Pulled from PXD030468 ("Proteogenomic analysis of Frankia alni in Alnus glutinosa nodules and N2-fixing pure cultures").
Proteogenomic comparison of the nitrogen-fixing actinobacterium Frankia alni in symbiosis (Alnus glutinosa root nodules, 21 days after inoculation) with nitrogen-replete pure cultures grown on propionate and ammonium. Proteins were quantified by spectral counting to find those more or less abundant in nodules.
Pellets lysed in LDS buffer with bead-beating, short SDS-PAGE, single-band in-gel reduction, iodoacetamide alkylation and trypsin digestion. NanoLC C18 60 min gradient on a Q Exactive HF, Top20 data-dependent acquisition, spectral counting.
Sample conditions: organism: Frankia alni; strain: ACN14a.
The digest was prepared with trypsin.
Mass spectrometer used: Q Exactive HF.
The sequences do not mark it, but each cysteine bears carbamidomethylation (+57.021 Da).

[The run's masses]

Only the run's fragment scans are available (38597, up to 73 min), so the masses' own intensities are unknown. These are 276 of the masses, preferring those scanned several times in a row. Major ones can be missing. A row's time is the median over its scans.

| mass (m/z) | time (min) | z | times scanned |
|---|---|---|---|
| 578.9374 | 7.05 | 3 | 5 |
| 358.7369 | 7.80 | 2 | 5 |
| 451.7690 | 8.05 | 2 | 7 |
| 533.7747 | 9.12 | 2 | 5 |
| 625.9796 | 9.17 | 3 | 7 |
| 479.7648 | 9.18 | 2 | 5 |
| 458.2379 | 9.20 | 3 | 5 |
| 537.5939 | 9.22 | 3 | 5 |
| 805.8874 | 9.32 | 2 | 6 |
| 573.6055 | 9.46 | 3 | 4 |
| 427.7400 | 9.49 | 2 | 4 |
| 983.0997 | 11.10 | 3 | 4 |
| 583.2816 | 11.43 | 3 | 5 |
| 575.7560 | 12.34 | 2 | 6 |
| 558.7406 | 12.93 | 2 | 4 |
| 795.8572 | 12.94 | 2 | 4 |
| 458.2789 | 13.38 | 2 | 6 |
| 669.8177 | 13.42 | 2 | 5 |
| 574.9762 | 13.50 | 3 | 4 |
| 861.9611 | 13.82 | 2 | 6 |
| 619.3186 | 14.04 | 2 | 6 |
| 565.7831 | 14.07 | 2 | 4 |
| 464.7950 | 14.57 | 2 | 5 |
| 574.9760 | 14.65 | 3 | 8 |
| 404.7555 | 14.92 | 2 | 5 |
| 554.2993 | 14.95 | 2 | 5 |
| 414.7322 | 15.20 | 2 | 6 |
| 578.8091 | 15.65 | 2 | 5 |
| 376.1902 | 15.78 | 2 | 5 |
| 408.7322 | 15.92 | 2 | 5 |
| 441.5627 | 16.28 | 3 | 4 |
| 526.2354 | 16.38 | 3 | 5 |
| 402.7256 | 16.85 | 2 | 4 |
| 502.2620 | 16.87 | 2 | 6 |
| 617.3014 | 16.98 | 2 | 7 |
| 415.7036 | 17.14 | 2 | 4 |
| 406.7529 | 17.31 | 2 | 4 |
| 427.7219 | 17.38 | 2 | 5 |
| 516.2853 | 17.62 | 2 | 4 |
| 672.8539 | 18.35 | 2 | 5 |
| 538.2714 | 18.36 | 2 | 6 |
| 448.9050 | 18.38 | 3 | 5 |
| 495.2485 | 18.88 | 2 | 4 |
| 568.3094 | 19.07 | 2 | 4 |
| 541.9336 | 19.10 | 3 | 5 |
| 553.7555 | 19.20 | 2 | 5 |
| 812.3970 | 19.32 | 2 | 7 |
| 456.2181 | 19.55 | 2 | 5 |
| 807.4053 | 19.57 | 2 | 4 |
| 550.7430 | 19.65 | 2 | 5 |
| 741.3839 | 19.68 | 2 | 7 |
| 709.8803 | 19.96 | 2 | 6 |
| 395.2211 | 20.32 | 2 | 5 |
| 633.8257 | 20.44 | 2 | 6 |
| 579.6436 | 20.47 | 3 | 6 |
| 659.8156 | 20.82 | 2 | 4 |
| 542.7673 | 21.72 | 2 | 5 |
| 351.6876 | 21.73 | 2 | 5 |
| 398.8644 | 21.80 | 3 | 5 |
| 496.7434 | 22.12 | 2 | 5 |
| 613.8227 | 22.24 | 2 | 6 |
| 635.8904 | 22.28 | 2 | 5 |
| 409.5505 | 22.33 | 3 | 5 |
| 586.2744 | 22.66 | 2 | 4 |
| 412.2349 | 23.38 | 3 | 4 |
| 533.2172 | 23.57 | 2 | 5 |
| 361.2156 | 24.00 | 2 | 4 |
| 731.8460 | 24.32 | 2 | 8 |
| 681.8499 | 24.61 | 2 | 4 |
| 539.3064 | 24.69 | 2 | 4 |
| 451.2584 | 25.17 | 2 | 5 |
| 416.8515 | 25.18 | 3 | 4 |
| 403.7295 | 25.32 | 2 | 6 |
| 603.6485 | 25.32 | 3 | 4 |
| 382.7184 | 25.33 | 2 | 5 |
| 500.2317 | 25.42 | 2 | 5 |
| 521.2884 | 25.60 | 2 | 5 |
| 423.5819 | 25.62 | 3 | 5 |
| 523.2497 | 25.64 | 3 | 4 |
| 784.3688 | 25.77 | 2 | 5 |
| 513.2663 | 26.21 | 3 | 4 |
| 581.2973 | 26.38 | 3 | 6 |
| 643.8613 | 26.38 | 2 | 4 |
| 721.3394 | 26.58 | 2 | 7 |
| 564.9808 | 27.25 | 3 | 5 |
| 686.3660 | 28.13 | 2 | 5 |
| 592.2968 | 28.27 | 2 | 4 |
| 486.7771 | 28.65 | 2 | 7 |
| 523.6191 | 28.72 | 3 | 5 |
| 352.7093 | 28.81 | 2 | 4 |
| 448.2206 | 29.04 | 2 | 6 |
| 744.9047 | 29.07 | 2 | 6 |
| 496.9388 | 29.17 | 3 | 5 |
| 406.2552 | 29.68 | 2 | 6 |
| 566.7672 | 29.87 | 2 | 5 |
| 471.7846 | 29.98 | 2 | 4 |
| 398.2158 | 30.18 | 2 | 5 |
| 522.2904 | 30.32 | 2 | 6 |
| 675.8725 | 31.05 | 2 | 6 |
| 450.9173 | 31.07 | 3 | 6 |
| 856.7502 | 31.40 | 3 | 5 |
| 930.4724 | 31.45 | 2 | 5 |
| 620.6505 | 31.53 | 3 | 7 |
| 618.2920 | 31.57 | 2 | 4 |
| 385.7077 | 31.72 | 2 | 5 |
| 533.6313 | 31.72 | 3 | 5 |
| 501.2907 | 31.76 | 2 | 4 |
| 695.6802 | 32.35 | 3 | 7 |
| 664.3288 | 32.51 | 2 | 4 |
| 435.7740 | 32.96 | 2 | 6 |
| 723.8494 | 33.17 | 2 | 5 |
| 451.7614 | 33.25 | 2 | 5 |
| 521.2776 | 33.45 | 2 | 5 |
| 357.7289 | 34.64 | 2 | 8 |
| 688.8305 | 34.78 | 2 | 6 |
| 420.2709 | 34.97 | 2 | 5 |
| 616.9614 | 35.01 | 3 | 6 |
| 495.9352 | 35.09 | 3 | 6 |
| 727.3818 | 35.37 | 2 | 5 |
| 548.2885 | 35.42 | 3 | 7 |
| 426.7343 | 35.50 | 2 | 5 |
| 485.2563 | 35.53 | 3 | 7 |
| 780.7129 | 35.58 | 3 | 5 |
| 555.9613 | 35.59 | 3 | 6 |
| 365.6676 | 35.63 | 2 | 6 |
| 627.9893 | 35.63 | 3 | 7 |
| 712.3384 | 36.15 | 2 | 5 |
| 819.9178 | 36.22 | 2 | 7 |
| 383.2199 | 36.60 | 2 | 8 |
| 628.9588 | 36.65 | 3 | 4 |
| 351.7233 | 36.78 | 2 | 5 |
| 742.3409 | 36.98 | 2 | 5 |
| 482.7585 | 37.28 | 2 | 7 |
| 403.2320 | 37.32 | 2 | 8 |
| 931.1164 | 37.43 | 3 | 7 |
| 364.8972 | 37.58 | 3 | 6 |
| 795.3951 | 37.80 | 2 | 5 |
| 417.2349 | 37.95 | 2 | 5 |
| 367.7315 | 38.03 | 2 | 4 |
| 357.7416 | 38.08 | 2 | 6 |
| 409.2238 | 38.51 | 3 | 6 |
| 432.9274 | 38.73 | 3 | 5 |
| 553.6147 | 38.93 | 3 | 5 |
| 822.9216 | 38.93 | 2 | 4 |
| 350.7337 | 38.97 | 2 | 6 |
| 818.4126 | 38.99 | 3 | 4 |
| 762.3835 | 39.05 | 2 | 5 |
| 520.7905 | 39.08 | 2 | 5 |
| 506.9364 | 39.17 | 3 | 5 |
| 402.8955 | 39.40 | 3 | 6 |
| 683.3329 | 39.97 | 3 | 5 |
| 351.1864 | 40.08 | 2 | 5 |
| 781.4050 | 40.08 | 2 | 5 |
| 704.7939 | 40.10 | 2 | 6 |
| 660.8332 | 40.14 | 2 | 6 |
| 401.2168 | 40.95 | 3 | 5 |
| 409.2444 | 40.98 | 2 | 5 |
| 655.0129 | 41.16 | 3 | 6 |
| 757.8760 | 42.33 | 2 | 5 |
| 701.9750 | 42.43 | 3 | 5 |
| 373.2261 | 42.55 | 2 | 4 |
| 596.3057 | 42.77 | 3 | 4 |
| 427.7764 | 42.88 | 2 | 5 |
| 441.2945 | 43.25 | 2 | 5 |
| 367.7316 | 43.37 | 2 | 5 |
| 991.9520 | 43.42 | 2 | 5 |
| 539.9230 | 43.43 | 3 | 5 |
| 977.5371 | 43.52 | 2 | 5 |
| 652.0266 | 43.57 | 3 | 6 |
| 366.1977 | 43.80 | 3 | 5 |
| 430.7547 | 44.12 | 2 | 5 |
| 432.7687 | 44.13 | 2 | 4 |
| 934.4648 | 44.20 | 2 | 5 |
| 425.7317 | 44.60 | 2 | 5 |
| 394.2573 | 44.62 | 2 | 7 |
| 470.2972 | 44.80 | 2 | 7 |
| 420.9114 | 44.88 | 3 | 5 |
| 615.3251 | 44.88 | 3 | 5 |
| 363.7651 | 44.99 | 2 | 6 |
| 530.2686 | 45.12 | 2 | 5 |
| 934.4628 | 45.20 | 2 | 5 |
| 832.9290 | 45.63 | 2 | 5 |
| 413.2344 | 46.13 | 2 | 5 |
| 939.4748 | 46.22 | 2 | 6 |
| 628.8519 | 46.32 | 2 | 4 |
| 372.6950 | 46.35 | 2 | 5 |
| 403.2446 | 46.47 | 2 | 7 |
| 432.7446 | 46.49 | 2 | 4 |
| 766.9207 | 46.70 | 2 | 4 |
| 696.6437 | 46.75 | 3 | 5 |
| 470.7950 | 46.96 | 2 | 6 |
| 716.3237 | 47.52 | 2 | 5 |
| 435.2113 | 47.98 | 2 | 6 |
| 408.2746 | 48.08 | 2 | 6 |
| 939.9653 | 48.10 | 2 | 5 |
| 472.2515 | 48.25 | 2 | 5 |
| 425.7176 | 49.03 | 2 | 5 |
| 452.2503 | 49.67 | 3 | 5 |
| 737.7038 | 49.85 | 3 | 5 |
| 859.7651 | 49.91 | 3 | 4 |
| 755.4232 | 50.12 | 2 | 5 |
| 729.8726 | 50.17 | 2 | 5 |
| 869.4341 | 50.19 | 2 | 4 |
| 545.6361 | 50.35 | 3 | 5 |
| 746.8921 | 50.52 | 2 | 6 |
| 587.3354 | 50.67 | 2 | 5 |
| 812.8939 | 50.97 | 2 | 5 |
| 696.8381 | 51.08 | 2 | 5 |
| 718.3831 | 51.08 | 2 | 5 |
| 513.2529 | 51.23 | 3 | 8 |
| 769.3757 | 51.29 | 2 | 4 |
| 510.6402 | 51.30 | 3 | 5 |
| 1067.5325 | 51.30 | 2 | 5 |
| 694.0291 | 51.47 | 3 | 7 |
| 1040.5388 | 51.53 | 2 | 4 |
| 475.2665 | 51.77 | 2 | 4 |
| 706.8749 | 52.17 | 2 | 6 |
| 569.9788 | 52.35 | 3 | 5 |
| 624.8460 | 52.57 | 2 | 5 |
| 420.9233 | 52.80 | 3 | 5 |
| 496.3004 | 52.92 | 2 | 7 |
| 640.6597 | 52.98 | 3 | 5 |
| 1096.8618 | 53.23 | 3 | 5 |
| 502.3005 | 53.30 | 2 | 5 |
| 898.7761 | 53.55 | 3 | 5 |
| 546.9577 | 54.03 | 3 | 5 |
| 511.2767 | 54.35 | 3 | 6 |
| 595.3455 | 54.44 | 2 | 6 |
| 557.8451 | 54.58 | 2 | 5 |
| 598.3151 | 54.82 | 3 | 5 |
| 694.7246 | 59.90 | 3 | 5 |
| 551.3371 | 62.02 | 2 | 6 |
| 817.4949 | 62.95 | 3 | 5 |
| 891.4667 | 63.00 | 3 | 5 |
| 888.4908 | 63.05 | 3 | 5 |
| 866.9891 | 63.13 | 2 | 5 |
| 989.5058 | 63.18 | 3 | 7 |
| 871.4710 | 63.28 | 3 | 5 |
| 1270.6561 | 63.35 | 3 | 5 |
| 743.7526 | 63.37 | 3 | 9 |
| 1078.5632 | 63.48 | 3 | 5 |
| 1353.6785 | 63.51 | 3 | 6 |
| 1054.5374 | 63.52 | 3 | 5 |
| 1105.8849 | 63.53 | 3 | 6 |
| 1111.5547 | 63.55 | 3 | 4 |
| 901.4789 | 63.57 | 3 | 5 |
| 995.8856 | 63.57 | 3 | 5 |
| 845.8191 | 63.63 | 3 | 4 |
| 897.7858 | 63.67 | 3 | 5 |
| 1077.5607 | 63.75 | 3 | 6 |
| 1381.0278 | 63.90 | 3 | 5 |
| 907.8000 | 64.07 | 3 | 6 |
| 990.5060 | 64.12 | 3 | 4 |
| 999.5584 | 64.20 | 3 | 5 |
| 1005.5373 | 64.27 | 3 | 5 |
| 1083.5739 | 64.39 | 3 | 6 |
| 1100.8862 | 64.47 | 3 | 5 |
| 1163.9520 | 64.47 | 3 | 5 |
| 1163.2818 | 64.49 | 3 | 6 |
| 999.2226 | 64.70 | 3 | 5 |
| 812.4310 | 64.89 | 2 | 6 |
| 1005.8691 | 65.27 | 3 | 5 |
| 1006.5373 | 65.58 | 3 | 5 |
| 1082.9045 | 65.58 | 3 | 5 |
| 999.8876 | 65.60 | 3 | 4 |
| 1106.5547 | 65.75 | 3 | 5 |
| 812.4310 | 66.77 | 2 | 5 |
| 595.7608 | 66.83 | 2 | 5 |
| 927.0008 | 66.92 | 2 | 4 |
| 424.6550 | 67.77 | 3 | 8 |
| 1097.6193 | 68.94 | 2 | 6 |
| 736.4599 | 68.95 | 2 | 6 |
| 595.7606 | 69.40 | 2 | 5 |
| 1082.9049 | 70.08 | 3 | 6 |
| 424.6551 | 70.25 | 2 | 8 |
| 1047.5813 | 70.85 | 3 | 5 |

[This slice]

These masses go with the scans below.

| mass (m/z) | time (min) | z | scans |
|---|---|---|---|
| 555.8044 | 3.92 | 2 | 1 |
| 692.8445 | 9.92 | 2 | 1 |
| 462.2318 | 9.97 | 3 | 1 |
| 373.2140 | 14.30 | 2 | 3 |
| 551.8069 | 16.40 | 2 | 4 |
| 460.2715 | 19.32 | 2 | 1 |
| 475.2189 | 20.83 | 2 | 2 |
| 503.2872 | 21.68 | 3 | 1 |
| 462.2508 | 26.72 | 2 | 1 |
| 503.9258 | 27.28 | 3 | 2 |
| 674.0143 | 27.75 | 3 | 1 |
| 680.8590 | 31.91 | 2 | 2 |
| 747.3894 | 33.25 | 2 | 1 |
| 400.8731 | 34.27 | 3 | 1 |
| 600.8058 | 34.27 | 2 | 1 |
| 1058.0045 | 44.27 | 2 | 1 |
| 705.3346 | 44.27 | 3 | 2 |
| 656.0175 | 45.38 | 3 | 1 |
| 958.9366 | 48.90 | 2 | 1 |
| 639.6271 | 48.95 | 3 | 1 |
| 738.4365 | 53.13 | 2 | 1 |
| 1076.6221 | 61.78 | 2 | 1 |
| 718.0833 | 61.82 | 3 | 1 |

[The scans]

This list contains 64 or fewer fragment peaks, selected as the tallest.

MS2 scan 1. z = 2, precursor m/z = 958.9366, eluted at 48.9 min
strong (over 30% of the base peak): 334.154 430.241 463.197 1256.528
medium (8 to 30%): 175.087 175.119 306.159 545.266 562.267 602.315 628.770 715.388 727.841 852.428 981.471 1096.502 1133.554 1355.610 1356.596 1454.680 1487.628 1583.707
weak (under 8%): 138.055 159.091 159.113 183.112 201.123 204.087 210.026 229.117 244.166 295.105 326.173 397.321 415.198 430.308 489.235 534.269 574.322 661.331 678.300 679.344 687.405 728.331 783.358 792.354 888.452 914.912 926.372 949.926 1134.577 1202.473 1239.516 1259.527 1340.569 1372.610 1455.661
Best candidate: FWEVVCDEHGIDPTGR
Certainty: firm, 99%
Alternatives: none close
Marked peaks: y4 at 430.241 | b3 at 463.197 | y11 at 1256.528 | b2 at 334.154 | b12 at 1487.628 | y12 at 1355.610 | y8 at 852.428 | b4 at 562.267 | y13 at 1454.680 | y9 at 981.471 | y13^2 at 727.841 | a2 at 306.159 | y10 at 1096.502 | y14 at 1583.707 | y5 at 545.266 | y1 at 175.119 | y11^2 at 628.770 | y14^2 at 792.354 | int. IDP at 326.173 | y12^2 at 678.300 | y14-18^2 at 783.358 | int. WEV at 415.198 | imm(W) at 159.091 | b9 at 1202.473 | int. EV-28 at 201.123 | y11-17 at 1239.516 | int. EV at 229.117 | b10 at 1259.527 | b5 at 661.331 | b11 at 1372.610 | a4 at 534.269 | prec-18^2 at 949.926

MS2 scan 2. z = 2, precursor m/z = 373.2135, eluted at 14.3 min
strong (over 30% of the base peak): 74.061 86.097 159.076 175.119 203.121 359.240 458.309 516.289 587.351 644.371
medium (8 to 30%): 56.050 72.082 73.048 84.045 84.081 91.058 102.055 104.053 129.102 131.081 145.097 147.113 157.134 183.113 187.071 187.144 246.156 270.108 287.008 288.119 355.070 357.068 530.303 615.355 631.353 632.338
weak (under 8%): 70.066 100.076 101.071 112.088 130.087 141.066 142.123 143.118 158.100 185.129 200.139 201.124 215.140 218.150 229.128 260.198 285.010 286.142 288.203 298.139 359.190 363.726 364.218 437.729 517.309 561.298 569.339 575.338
Best candidate: none found

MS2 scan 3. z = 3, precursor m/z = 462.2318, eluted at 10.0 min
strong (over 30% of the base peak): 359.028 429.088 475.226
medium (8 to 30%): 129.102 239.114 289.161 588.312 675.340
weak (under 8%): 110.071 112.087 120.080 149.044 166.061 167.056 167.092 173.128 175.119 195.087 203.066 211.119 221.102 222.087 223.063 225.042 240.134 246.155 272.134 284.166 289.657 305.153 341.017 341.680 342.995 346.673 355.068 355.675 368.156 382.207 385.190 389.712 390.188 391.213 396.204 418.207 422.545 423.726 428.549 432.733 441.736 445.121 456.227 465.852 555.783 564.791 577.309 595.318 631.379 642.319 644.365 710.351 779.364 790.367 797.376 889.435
Best candidate: THEKVDSLGENR
Certainty: firm, 99%
Alternatives: none close
Marked peaks: y4 at 475.226 | y2 at 289.161 | b2 at 239.114 | y6 at 675.340 | y5 at 588.312 | y11^3 at 428.549 | y7 at 790.367 | imm(H) at 110.071 | y1 at 175.119 | y10-18^2 at 564.791 | b3 at 368.156 | b6^2 at 355.675 | y8 at 889.435 | b7-18^2 at 390.188 | y3 at 418.207 | a2 at 211.119 | prec-18^3 at 456.227 | y2-17 at 272.134 | b6-18^2 at 346.673 | b2-18 at 221.102 | b7 at 797.376 | b5 at 595.318 | b6 at 710.351 | y11^2 at 642.319 | imm(R-17) at 112.087 | b5-18 at 577.309 | b7-18 at 779.364

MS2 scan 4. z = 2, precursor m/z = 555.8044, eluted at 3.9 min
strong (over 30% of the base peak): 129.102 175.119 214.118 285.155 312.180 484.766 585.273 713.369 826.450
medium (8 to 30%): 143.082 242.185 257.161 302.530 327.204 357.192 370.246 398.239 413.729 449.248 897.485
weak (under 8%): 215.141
Best candidate: none found

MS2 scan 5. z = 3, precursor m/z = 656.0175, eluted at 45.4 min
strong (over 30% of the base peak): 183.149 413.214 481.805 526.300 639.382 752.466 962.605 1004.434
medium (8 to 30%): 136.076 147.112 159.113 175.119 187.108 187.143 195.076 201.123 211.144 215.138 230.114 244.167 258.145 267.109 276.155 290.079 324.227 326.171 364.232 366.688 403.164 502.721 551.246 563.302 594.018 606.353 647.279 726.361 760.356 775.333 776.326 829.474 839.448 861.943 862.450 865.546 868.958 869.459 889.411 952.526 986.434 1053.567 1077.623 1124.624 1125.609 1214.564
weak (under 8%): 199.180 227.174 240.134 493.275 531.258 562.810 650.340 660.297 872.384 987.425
Best candidate: TQKCELEDPLILIHEK
Certainty: firm, 99%
Alternatives: none close
Marked peaks: y6 at 752.466 | y5 at 639.382 | y4 at 526.300 | y3 at 413.214 | y8 at 962.605 | y8^2 at 481.805 | b8 at 1004.434 | int. PL-28 at 183.149 | b2 at 230.114 | y7 at 865.546 | int. PL at 211.144 | b8^2 at 502.721 | y2-18 at 258.145 | y9 at 1077.623 | b9^2 at 551.246 | b7 at 889.411 | int. HE at 267.109 | b10 at 1214.564 | b5 at 647.279 | b6 at 760.356 | y2 at 276.155 | y1 at 147.112 | y14^2 isotope at 869.459 | int. CE at 290.079 | y14^2 at 868.958 | int. LIH at 364.232 | int. CEL at 403.164 | int. DPL at 326.171 | int. PLI at 324.227 | b8-18 at 986.434 | b7-17 at 872.384 | int. LI at 227.174 | prec-17^3 at 650.340 | int. KCEL at 531.258 | int. LI-28 at 199.180 | int. LIHE at 493.275

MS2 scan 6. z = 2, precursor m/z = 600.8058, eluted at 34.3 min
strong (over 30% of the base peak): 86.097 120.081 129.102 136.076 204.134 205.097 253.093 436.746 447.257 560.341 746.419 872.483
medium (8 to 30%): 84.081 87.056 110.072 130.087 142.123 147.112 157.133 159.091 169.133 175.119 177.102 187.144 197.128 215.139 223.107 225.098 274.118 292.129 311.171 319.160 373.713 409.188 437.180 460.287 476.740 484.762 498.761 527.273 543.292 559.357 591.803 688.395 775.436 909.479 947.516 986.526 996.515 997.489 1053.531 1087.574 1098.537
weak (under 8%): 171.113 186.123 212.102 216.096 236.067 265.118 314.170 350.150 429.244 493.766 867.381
Best candidate: FGSYWIKDGK
Certainty: firm, 99%
Alternatives: none close
Marked peaks: imm(L/I) at 86.097 | imm(F) at 120.081 | y1-18 at 129.102 | imm(Y) at 136.076 | y2 at 204.134 | b2 at 205.097 | y6 at 746.419 | y5 at 560.341 | y4 at 447.257 | b3 at 292.129 | imm(K-17) at 84.081 | y3 at 319.160 | y1 at 147.112 | y9 at 1053.531 | a2 at 177.102 | imm(W) at 159.091 | y8 at 996.515 | y9^2 at 527.273 | y7 at 909.479 | prec-18^2 at 591.803 | b4-18 at 437.180 | b3-18 at 274.118 | int. WIKD at 543.292 | y8^2 at 498.761 | y1-17 at 130.087 | y6^2 at 373.713 | y2-18 at 186.123 | int. YW at 350.150 | y4-18 at 429.244

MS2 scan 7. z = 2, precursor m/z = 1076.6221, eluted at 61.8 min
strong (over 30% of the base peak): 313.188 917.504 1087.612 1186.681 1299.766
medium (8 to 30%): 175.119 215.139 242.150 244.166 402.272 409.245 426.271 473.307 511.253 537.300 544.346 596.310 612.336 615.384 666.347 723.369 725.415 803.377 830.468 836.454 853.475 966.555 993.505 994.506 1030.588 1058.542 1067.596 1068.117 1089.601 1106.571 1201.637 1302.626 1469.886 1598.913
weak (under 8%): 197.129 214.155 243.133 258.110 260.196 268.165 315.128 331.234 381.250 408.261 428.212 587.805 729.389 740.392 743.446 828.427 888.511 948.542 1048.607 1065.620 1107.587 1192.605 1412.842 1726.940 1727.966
Best candidate: QLALQEGLLVGISSGAAAAAAIK
Certainty: tentative, 50%
Alternatives: QLALQEGLLVGISSGAAAAAALK - tentative, 50%
Marked peaks, assuming the first: y13 at 1087.612 | y14 at 1186.681 | y11 at 917.504 | y15 at 1299.766 | b3 at 313.188 | b2 at 242.150 | b7-17 at 723.369 | y18 at 1598.913 | y17 at 1469.886 | prec-17^2 at 1068.117 | b8-17 at 836.454 | y12 at 1030.588 | b8 at 853.475 | b4 at 426.271 | b5-17 at 537.300 | b4-17 at 409.245 | b9 at 966.555 | b6-17 at 666.347 | y10 at 830.468 | y6 at 544.346 | y5 at 473.307 | y4 at 402.272 | y7 at 615.384 | y9 at 743.446 | a2 at 214.155 | b7 at 740.392 | int. QEG at 315.128 | y2 at 260.196 | b9-18 at 948.542 | y3 at 331.234 | b10 at 1065.620 | y16 at 1412.842 | int. LQEG at 428.212 | b4-18 at 408.261 | int. QE at 258.110 | b10-17 at 1048.607

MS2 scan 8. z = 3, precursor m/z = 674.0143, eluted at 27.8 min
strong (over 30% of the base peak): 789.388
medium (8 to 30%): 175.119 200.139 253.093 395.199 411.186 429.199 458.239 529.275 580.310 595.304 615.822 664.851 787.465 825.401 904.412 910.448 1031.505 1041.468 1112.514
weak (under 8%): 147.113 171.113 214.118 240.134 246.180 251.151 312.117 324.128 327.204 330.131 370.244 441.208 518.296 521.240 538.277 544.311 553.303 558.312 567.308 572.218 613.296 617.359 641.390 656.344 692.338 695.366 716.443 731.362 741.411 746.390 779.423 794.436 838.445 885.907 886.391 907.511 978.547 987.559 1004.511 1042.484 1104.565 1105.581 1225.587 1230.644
Best candidate: AKGLGMHVIAHDPYAPADR via the M+1 peak
Certainty: firm, 99%
Alternatives: none close
Marked peaks: y7 at 789.388 | y17^2 at 910.448 | b12^2 at 615.822 | y1 at 175.119 | y8 at 904.412 | y4 at 458.239 | y5 at 529.275 | b2 at 200.139 | y10 at 1112.514 | y7^2 at 395.199 | int. HD at 253.093 | y15^2 at 825.401 | y9 at 1041.468 | b10 at 978.547 | y6 at 692.338 | int. AHD at 324.128 | y11 at 1225.587 | b8 at 794.436 | b9 at 907.511 | b6 at 558.312 | int. GL at 171.113 | y9^2 at 521.240 | y8-18 at 886.391 | b12 at 1230.644 | y13^2 at 731.362 | b4 at 370.244 | b7 at 695.366 | b3-17 at 240.134 | y4-17 at 441.208 | y11^2 at 613.296

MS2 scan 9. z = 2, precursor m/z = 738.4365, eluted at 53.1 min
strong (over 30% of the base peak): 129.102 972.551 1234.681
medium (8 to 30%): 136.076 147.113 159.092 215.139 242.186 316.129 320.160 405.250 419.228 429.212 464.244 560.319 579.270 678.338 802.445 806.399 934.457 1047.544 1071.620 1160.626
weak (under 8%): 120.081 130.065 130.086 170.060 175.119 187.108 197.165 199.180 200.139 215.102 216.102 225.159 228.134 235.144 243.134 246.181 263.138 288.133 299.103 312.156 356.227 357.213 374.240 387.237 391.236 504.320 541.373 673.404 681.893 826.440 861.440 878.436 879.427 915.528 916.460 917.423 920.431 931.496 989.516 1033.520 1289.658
Best candidate: LKYVGIELWQVK
Certainty: fair, 65%
Alternatives: LKYVGLELWQVK - speculative, 35%
Marked peaks, assuming the first: y1-18 at 129.102 | y10 at 1234.681 | y8 at 972.551 | b2 at 242.186 | y9 at 1071.620 | b3 at 405.250 | imm(Y) at 136.076 | imm(W) at 159.092 | int. YVG at 320.160 | y1 at 147.113 | y6 at 802.445 | y4 at 560.319 | y5 at 673.404 | y11^2 at 681.893 | y3 at 374.240 | b4 at 504.320 | int. KYV at 391.236 | y2 at 246.181 | b3-18 at 387.237 | y3-18 at 356.227 | y7 at 915.528 | y1-17 at 130.086 | y3-17 at 357.213 | b2-17 at 225.159
Probably co-isolated: WELLQQVDTSTR (2+, m/z 738.38): y1 at 175.119 | b2 at 316.129 | b3 at 429.212 | y4 at 464.244 | y5 at 579.270 | y6 at 678.338 | y7 at 806.399 | y8 at 934.457 | y9 at 1047.544 | y10 at 1160.626

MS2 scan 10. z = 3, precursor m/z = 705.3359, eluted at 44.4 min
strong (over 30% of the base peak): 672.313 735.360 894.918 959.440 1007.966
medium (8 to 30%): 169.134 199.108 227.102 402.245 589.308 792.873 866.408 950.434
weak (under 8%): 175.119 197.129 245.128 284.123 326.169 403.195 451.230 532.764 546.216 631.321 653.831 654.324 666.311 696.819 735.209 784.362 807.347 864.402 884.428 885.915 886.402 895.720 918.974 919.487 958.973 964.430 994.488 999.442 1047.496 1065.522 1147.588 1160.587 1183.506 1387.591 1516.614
Best candidate: VPEGFDYELYNRNDINR
Certainty: firm, 99%
Alternatives: none close
Marked peaks: y14^2 at 894.918 | y15^2 at 959.440 | y16^3 at 672.313 | y11^2 at 735.360 | y16^2 at 1007.966 | y12^2 at 792.873 | int. PE-28 at 199.108 | int. PE at 227.102 | y15-18^2 at 950.434 | y3 at 402.245 | y13^2 at 866.408 | a2 at 169.134 | y9^2 at 589.308 | b2 at 197.129 | int. PEG at 284.123 | y1 at 175.119 | y10^2 at 653.831 | y14-17^2 at 886.402 | int. PEGFD at 546.216 | y5 at 631.321 | y7-17 at 884.428 | y8^2 at 532.764 | y8-17 at 1047.496 | y12-17^2 at 784.362 | b3 at 326.169 | y14-18^2 at 885.915 | y7^2 at 451.230 | y9-17 at 1160.587

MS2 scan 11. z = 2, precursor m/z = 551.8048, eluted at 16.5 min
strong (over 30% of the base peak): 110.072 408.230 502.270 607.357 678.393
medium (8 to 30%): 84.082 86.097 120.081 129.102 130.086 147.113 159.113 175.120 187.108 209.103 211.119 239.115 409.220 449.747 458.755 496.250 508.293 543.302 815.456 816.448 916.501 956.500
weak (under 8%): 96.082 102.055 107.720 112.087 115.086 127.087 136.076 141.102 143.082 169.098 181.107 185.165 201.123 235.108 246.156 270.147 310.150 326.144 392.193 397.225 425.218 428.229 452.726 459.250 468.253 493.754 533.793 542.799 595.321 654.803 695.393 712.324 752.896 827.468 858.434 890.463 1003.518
Best candidate: VSTHAVVYAR
Certainty: firm, 99%
Alternatives: none close
Marked peaks: y6 at 678.393 | y7^2 at 408.230 | y5 at 607.357 | imm(H) at 110.072 | y9^2 at 502.270 | y7 at 815.456 | y1 at 175.120 | y8^2 at 458.755 | y4 at 508.293 | b5 at 496.250 | int. TH at 239.115 | int. HA at 209.103 | y3 at 409.220 | y8-18^2 at 449.747 | y8 at 916.501 | b2 at 187.108 | a2 at 159.113 | int. TH-28 at 211.119 | b4 at 425.218 | prec-18^2 at 542.799 | int. YA at 235.108 | b6 at 595.321 | y9-17^2 at 493.754 | int. STH at 326.144 | int. THA at 310.150 | b3-18 at 270.147 | imm(Y) at 136.076 | int. HA-28 at 181.107 | imm(R-17) at 112.087 | y3-17 at 392.193 | y2 at 246.156 | b2-18 at 169.098

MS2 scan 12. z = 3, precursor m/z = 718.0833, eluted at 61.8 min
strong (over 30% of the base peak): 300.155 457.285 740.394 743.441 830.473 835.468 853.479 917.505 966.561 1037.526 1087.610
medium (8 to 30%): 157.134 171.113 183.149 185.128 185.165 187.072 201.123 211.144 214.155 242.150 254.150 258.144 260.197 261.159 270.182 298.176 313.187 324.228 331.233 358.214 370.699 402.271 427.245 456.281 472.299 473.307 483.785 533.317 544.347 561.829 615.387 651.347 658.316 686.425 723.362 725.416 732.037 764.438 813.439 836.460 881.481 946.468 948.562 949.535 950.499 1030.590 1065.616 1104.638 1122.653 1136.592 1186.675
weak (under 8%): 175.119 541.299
Best candidate: QLALQEGLLVGISSGAAAAAAIK
Certainty: tentative, 50%
Alternatives: QLALQEGLLVGISSGAAAAAALK - tentative, 50%
Marked peaks, assuming the first: y11 at 917.505 | y13 at 1087.610 | y9 at 743.441 | b8 at 853.479 | y10 at 830.473 | b9 at 966.561 | b8-18 at 835.468 | b7 at 740.394 | y7 at 615.387 | y6 at 544.347 | b11 at 1122.653 | y5-17 at 456.281 | y8 at 686.425 | y5 at 473.307 | int. LA-28 at 157.134 | b9-17 at 949.535 | b2 at 242.150 | y4 at 402.271 | b7-17 at 723.362 | y14 at 1186.675 | y3 at 331.233 | y12 at 1030.590 | y10-17 at 813.439 | int. LVG at 270.182 | int. GL at 171.113 | b3 at 313.187 | y2 at 260.197 | b11-18 at 1104.638 | a2 at 214.155 | int. IS at 201.123 | int. LA at 185.128 | int. GIS at 258.144
Probably co-isolated: EGLVSDAIESFIR (2+, m/z 718.38): y1 at 175.119 | b2 at 187.072 | b3 at 300.155 | y5 at 651.347 | y8 at 950.499 | y9 at 1037.526 | y10 at 1136.592

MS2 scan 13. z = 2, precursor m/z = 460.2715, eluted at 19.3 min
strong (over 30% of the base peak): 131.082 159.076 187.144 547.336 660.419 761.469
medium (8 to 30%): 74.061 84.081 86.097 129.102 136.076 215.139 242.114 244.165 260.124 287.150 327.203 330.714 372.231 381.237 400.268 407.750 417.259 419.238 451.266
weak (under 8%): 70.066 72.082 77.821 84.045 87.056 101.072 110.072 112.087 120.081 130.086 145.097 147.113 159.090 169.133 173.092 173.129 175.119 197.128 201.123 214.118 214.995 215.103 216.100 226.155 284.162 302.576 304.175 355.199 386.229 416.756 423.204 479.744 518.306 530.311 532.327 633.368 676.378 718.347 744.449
Best candidate: SATLFRPK
Certainty: good, 95%
Alternatives: none close
Marked peaks: a2 at 131.082 | y4 at 547.336 | b2 at 159.076 | int. TL-28 at 187.144 | y5 at 660.419 | y6 at 761.469 | b3 at 260.124 | imm(L/I) at 86.097 | y6^2 at 381.237 | b3-18 at 242.114 | imm(T) at 74.061 | y6-18^2 at 372.231 | y1-18 at 129.102 | prec-18^2 at 451.266 | imm(K-17) at 84.081 | y7-18^2 at 407.750 | int. TL at 215.139 | y3 at 400.268 | y5^2 at 330.714 | int. LFR at 417.259 | y2 at 244.165 | imm(F) at 120.081 | y1 at 147.113 | int. TL-18 at 197.128 | imm(P) at 70.066 | y7^2 at 416.756 | int. TLFR at 518.306 | int. FR at 304.175 | b6 at 676.378 | b4-18 at 355.199 | int. AT at 173.092 | y1-17 at 130.086 | int. AT-28 at 145.097 | y4-17 at 530.311 | imm(R-17) at 112.087 | y2-18 at 226.155

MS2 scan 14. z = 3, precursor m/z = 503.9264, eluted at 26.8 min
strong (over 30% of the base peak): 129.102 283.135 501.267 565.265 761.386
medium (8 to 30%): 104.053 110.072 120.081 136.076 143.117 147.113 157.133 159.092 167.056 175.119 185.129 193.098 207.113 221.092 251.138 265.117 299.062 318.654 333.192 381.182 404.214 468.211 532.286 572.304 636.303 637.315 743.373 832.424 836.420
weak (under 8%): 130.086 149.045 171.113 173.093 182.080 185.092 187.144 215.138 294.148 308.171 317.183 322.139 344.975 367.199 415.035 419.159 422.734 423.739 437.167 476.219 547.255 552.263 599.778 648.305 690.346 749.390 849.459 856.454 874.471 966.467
Best candidate: MSKEITALAPSSM(ox)K
Certainty: firm, 99%
Alternatives: none close
Marked peaks: y5 at 565.265 | y5^2 at 283.135 | y5-64 at 501.267 | y1-18 at 129.102 | b7 at 761.386 | y4 at 468.211 | y6-64 at 572.304 | y6 at 636.303 | imm(M) at 104.053 | y3 at 381.182 | int. AL-28 at 157.133 | y1 at 147.113 | b7-18 at 743.373 | int. AL at 185.129 | y5-64^2 at 251.138 | y6^2 at 318.654 | y4-64 at 404.214 | y2 at 294.148 | int. IT-28 at 187.144 | y5-18 at 547.255 | y7 at 749.390 | b8 at 874.471 | int. PS at 185.092 | b6 at 690.346 | int. IT at 215.138 | int. TA at 173.093 | b4 at 476.219 | y3-64 at 317.183 | y1-17 at 130.086 | int. PSSM(ox) at 419.159 | b8-18 at 856.454

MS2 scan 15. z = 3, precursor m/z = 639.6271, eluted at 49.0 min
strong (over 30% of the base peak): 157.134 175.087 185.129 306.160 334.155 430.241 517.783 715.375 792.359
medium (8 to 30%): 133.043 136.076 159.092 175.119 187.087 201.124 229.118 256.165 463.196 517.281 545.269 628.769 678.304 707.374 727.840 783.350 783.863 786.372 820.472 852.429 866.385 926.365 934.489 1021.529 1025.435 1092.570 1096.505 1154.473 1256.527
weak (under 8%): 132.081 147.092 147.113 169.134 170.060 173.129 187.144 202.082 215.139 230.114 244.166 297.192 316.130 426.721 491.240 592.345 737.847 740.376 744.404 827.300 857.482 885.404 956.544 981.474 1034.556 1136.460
Same neutral mass as scan 1, in a different charge state and at about the same time. Recurring here: scan 1's y8, y9, y10, y11, y11^2, y12^2, y13^2 and y14^2.
Best candidate: FWEVVCDEHGIDPTGR
Certainty: firm, 99%
Alternatives: none close
Marked peaks: y4 at 430.241 | a2 at 306.160 | b2 at 334.155 | y14^2 at 792.359 | y7 at 715.375 | y12^2 at 678.304 | y11^2 at 628.769 | y13^2 at 727.840 | int. EV-28 at 201.124 | y8 at 852.429 | imm(W) at 159.092 | y14-18^2 at 783.350 | b3 at 463.196 | imm(C(cam)) at 133.043 | y11 at 1256.527 | y5 at 545.269 | int. EV at 229.118 | y1 at 175.119 | y10 at 1096.505 | y8^2 at 426.721 | int. WE at 316.130 | y9^2 at 491.240 | y9 at 981.474 | y15^2 at 885.404

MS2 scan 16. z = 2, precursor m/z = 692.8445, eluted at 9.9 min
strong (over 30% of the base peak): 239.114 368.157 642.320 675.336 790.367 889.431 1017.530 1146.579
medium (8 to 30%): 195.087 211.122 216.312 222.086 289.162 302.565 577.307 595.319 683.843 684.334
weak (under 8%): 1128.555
Same neutral mass as scan 3, in a different charge state and at about the same time. The peaks in common include that scan's b2, b3, b5, y2, y6, y7, y8 and y11^2.
Best candidate: THEKVDSLGENR
Certainty: firm, 99%
Alternatives: none close
Marked peaks: b2 at 239.114 | y10 at 1146.579 | y9 at 1017.530 | b3 at 368.157 | y7 at 790.367 | y8 at 889.431 | y6 at 675.336 | y11^2 at 642.320 | y2 at 289.162 | prec-18^2 at 683.843 | b5 at 595.319 | b5-18 at 577.307 | prec-17^2 at 684.334 | a2 at 211.122 | y10-18 at 1128.555

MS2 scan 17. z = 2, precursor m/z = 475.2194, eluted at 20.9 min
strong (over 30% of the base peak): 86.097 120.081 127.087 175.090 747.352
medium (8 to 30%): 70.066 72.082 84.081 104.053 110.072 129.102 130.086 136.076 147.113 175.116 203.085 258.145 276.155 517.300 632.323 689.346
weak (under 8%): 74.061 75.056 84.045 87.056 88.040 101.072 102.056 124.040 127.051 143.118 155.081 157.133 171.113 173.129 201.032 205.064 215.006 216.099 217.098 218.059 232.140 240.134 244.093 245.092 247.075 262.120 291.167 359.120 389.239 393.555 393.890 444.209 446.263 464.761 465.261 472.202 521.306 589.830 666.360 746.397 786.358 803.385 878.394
Best candidate: AMDDAGLEK
Certainty: firm, 99%
Alternatives: none close
Marked peaks: a2 at 175.090 | y7 at 747.352 | imm(L/I) at 86.097 | y1-18 at 129.102 | y5 at 517.300 | y1 at 147.113 | y2-18 at 258.145 | y2 at 276.155 | imm(K-17) at 84.081 | y6 at 632.323 | imm(M) at 104.053 | b2 at 203.085 | y1-17 at 130.086 | y4 at 446.263 | imm(E) at 102.056 | int. DDAG at 359.120 | y8 at 878.394 | int. GL at 171.113 | imm(E-18) at 84.045 | y3 at 389.239 | int. DAG at 244.093 | imm(D) at 88.040 | int. GL-28 at 143.118 | int. MD at 247.075

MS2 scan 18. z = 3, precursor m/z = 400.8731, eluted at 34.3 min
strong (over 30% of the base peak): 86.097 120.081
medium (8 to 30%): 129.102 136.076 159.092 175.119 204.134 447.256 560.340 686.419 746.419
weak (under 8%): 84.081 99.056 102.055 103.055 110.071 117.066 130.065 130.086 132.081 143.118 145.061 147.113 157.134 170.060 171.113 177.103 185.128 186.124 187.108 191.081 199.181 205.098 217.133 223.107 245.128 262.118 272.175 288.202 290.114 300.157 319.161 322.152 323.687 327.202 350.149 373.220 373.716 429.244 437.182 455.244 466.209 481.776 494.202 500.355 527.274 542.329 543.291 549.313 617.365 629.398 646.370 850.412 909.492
Same neutral mass as scan 6, in a different charge state and at about the same time. The peaks in common include that scan's y1, y2, y3, y4, y5, y6, y6^2 and y9^2.
Best candidate: FGSYWIKDGK
Certainty: firm, 99%
Alternatives: none close
Marked peaks: imm(F) at 120.081 | imm(L/I) at 86.097 | imm(Y) at 136.076 | y1-18 at 129.102 | y2 at 204.134 | imm(W) at 159.092 | y6 at 746.419 | y5 at 560.340 | y4 at 447.256 | imm(K-17) at 84.081 | y3 at 319.161 | y1 at 147.113 | b2 at 205.098 | a2 at 177.103 | y9^2 at 527.274 | y1-17 at 130.086 | y7^2 at 455.244 | int. WIKD at 543.291 | y4-18 at 429.244 | y6^2 at 373.716 | int. YW at 350.149 | y5-18 at 542.329 | int. GSYW at 494.202 | int. GS at 145.061 | int. GS-28 at 117.066 | y2-18 at 186.124 | b4-18 at 437.182 | y2-17 at 187.108

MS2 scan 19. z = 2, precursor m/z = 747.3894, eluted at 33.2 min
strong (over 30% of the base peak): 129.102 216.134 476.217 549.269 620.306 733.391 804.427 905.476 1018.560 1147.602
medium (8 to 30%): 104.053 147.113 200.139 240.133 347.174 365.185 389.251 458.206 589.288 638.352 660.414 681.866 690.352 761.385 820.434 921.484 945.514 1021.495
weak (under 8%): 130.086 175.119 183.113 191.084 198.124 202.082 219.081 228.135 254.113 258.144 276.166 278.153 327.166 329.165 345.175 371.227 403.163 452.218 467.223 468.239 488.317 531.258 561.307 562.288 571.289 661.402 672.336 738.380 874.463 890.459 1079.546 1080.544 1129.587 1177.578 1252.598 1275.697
Compared with scan 14, this peptide measures about 15.99 Da lighter. Recurring here: scan 14's b4, b6, b7, b8 and y1. Moved by the same mass: scan 14's y2 to 278.153, y3 to 365.185, y4 to 452.218, y5 to 549.269, y6 to 620.306.
Best candidate: MSKEITALAPSSMK
Certainty: firm, 99%
Alternatives: none close
Marked peaks: y5 at 549.269 | y9 at 905.476 | y1-18 at 129.102 | y10 at 1018.560 | b4 at 476.217 | y6 at 620.306 | y11 at 1147.602 | y8 at 804.427 | y7 at 733.391 | int. SK at 216.134 | y12^2 at 638.352 | b4-18 at 458.206 | b3 at 347.174 | y1 at 147.113 | y13^2 at 681.866 | y3 at 365.185 | b7 at 761.385 | imm(M) at 104.053 | int. KE-18 at 240.133 | b9 at 945.514 | b6 at 690.352 | int. KEI at 371.227 | b2 at 219.081 | prec-18^2 at 738.380 | b5-18 at 571.289 | int. SKE at 345.175 | y5-18 at 531.258 | a2 at 191.084 | y4 at 452.218 | b3-18 at 329.165 | int. SK-18 at 198.124 | y1-17 at 130.086 | b11 at 1129.587 | b8 at 874.463 | y2 at 278.153 | b6-18 at 672.336 | y12 at 1275.697 | int. SKE-18 at 327.166 | int. KE at 258.144 | int. PSSM at 403.163

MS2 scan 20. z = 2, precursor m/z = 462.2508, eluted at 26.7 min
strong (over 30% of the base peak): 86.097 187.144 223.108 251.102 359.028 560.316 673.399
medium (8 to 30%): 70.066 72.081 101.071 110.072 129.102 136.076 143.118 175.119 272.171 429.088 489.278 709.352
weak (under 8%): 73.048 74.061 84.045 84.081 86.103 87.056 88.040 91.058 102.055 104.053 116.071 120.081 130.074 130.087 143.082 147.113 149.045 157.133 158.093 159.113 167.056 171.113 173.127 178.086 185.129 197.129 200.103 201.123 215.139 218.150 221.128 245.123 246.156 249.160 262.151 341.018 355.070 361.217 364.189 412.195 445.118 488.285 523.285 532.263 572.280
Best candidate: SYLAQVSR
Certainty: good, 90%
Alternatives: none close
Marked peaks: a2 at 223.108 | imm(L/I) at 86.097 | y5 at 560.316 | y6 at 673.399 | b2 at 251.102 | imm(Y) at 136.076 | y4 at 489.278 | imm(V) at 72.081 | y1 at 175.119 | imm(Q) at 101.071 | int. LA-28 at 157.133 | y3 at 361.217 | int. LA at 185.129 | b3 at 364.189 | y2 at 262.151 | imm(Q-17) at 84.045 | y1-17 at 158.093 | int. AQ at 200.103 | y2-17 at 245.123

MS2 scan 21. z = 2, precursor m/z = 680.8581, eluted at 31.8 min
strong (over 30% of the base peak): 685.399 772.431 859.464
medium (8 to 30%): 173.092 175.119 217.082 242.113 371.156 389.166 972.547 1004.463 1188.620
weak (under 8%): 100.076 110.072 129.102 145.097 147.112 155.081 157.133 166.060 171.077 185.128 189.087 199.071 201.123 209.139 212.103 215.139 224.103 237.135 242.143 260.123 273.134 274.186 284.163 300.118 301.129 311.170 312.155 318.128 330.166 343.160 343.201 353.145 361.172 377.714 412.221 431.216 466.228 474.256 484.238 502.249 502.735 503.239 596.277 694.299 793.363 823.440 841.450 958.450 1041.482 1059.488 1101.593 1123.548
Best candidate: no reliable match

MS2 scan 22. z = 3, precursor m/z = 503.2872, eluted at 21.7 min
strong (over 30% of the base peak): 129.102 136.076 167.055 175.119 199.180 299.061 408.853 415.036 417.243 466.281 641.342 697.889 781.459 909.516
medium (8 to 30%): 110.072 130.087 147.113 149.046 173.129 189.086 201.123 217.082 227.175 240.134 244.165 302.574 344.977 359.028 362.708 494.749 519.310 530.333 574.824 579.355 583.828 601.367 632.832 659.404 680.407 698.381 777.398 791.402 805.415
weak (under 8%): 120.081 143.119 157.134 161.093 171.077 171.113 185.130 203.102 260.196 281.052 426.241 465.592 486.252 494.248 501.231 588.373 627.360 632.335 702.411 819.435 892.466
Best candidate: LLDEKQTTIYKR
Certainty: firm, 99%
Alternatives: none close
Marked peaks: a2 at 199.180 | y10^2 at 641.342 | y1 at 175.119 | y7 at 909.516 | y6 at 781.459 | y11^2 at 697.889 | y3 at 466.281 | imm(Y) at 136.076 | y8^2 at 519.310 | y9^2 at 583.828 | y5 at 680.407 | y4 at 579.355 | b2 at 227.175 | y10-17^2 at 632.832 | y9-18^2 at 574.824 | y11^3 at 465.592 | y10-18^2 at 632.335 | int. DEKQ at 501.231

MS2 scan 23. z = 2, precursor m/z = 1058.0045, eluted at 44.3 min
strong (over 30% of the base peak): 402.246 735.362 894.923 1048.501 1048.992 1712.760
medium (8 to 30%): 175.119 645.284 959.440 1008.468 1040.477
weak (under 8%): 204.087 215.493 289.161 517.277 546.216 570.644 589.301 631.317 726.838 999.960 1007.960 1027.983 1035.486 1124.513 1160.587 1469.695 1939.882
Best candidate: VPEGFDYELYNRNDINR via the M+1 peak
Certainty: firm, 99%
Alternatives: none close
Marked peaks: prec-17^2 at 1048.992 | y11^2 at 735.362 | y3 at 402.246 | prec-18^2 at 1048.501 | y14^2 at 894.923 | b14 at 1712.760 | y1 at 175.119 | y15^2 at 959.440 | y16^2 isotope at 1008.468 | b6 at 645.284 | y2 at 289.161 | y16^2 at 1007.960 | int. PEGFD at 546.216 | y11 at 1469.695 | y11-17^2 at 726.838 | b16 at 1939.882 | y9-17 at 1160.587 | y5 at 631.317 | y9^2 at 589.301 | y4 at 517.277

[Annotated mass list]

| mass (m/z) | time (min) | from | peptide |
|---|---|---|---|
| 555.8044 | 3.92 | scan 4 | unknown |
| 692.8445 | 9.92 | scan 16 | THEKVDSLGENR |
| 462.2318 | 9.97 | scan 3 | THEKVDSLGENR |
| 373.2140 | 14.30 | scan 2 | unknown |
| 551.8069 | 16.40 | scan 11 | VSTHAVVYAR |
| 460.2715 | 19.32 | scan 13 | SATLFRPK |
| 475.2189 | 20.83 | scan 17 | AMDDAGLEK |
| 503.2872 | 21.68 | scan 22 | LLDEKQTTIYKR |
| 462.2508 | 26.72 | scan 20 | SYLAQVSR |
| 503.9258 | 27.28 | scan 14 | MSKEITALAPSSM(ox)K |
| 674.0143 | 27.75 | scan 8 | AKGLGMHVIAHDPYAPADR via the M+1 peak |
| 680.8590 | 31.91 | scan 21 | unknown |
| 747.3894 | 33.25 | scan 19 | MSKEITALAPSSMK |
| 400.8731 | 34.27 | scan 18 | FGSYWIKDGK |
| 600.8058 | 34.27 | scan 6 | FGSYWIKDGK |
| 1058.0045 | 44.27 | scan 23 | VPEGFDYELYNRNDINR via the M+1 peak |
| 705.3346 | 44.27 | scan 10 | VPEGFDYELYNRNDINR |
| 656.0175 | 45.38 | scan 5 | TQKCELEDPLILIHEK |
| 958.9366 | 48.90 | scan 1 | FWEVVCDEHGIDPTGR |
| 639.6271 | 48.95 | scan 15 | FWEVVCDEHGIDPTGR |
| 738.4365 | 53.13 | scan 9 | LKYVGIELWQVK (I or L uncertain) |
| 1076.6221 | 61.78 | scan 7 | QLALQEGLLVGISSGAAAAAAIK (I or L uncertain) |
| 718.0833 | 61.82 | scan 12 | QLALQEGLLVGISSGAAAAAAIK (I or L uncertain) |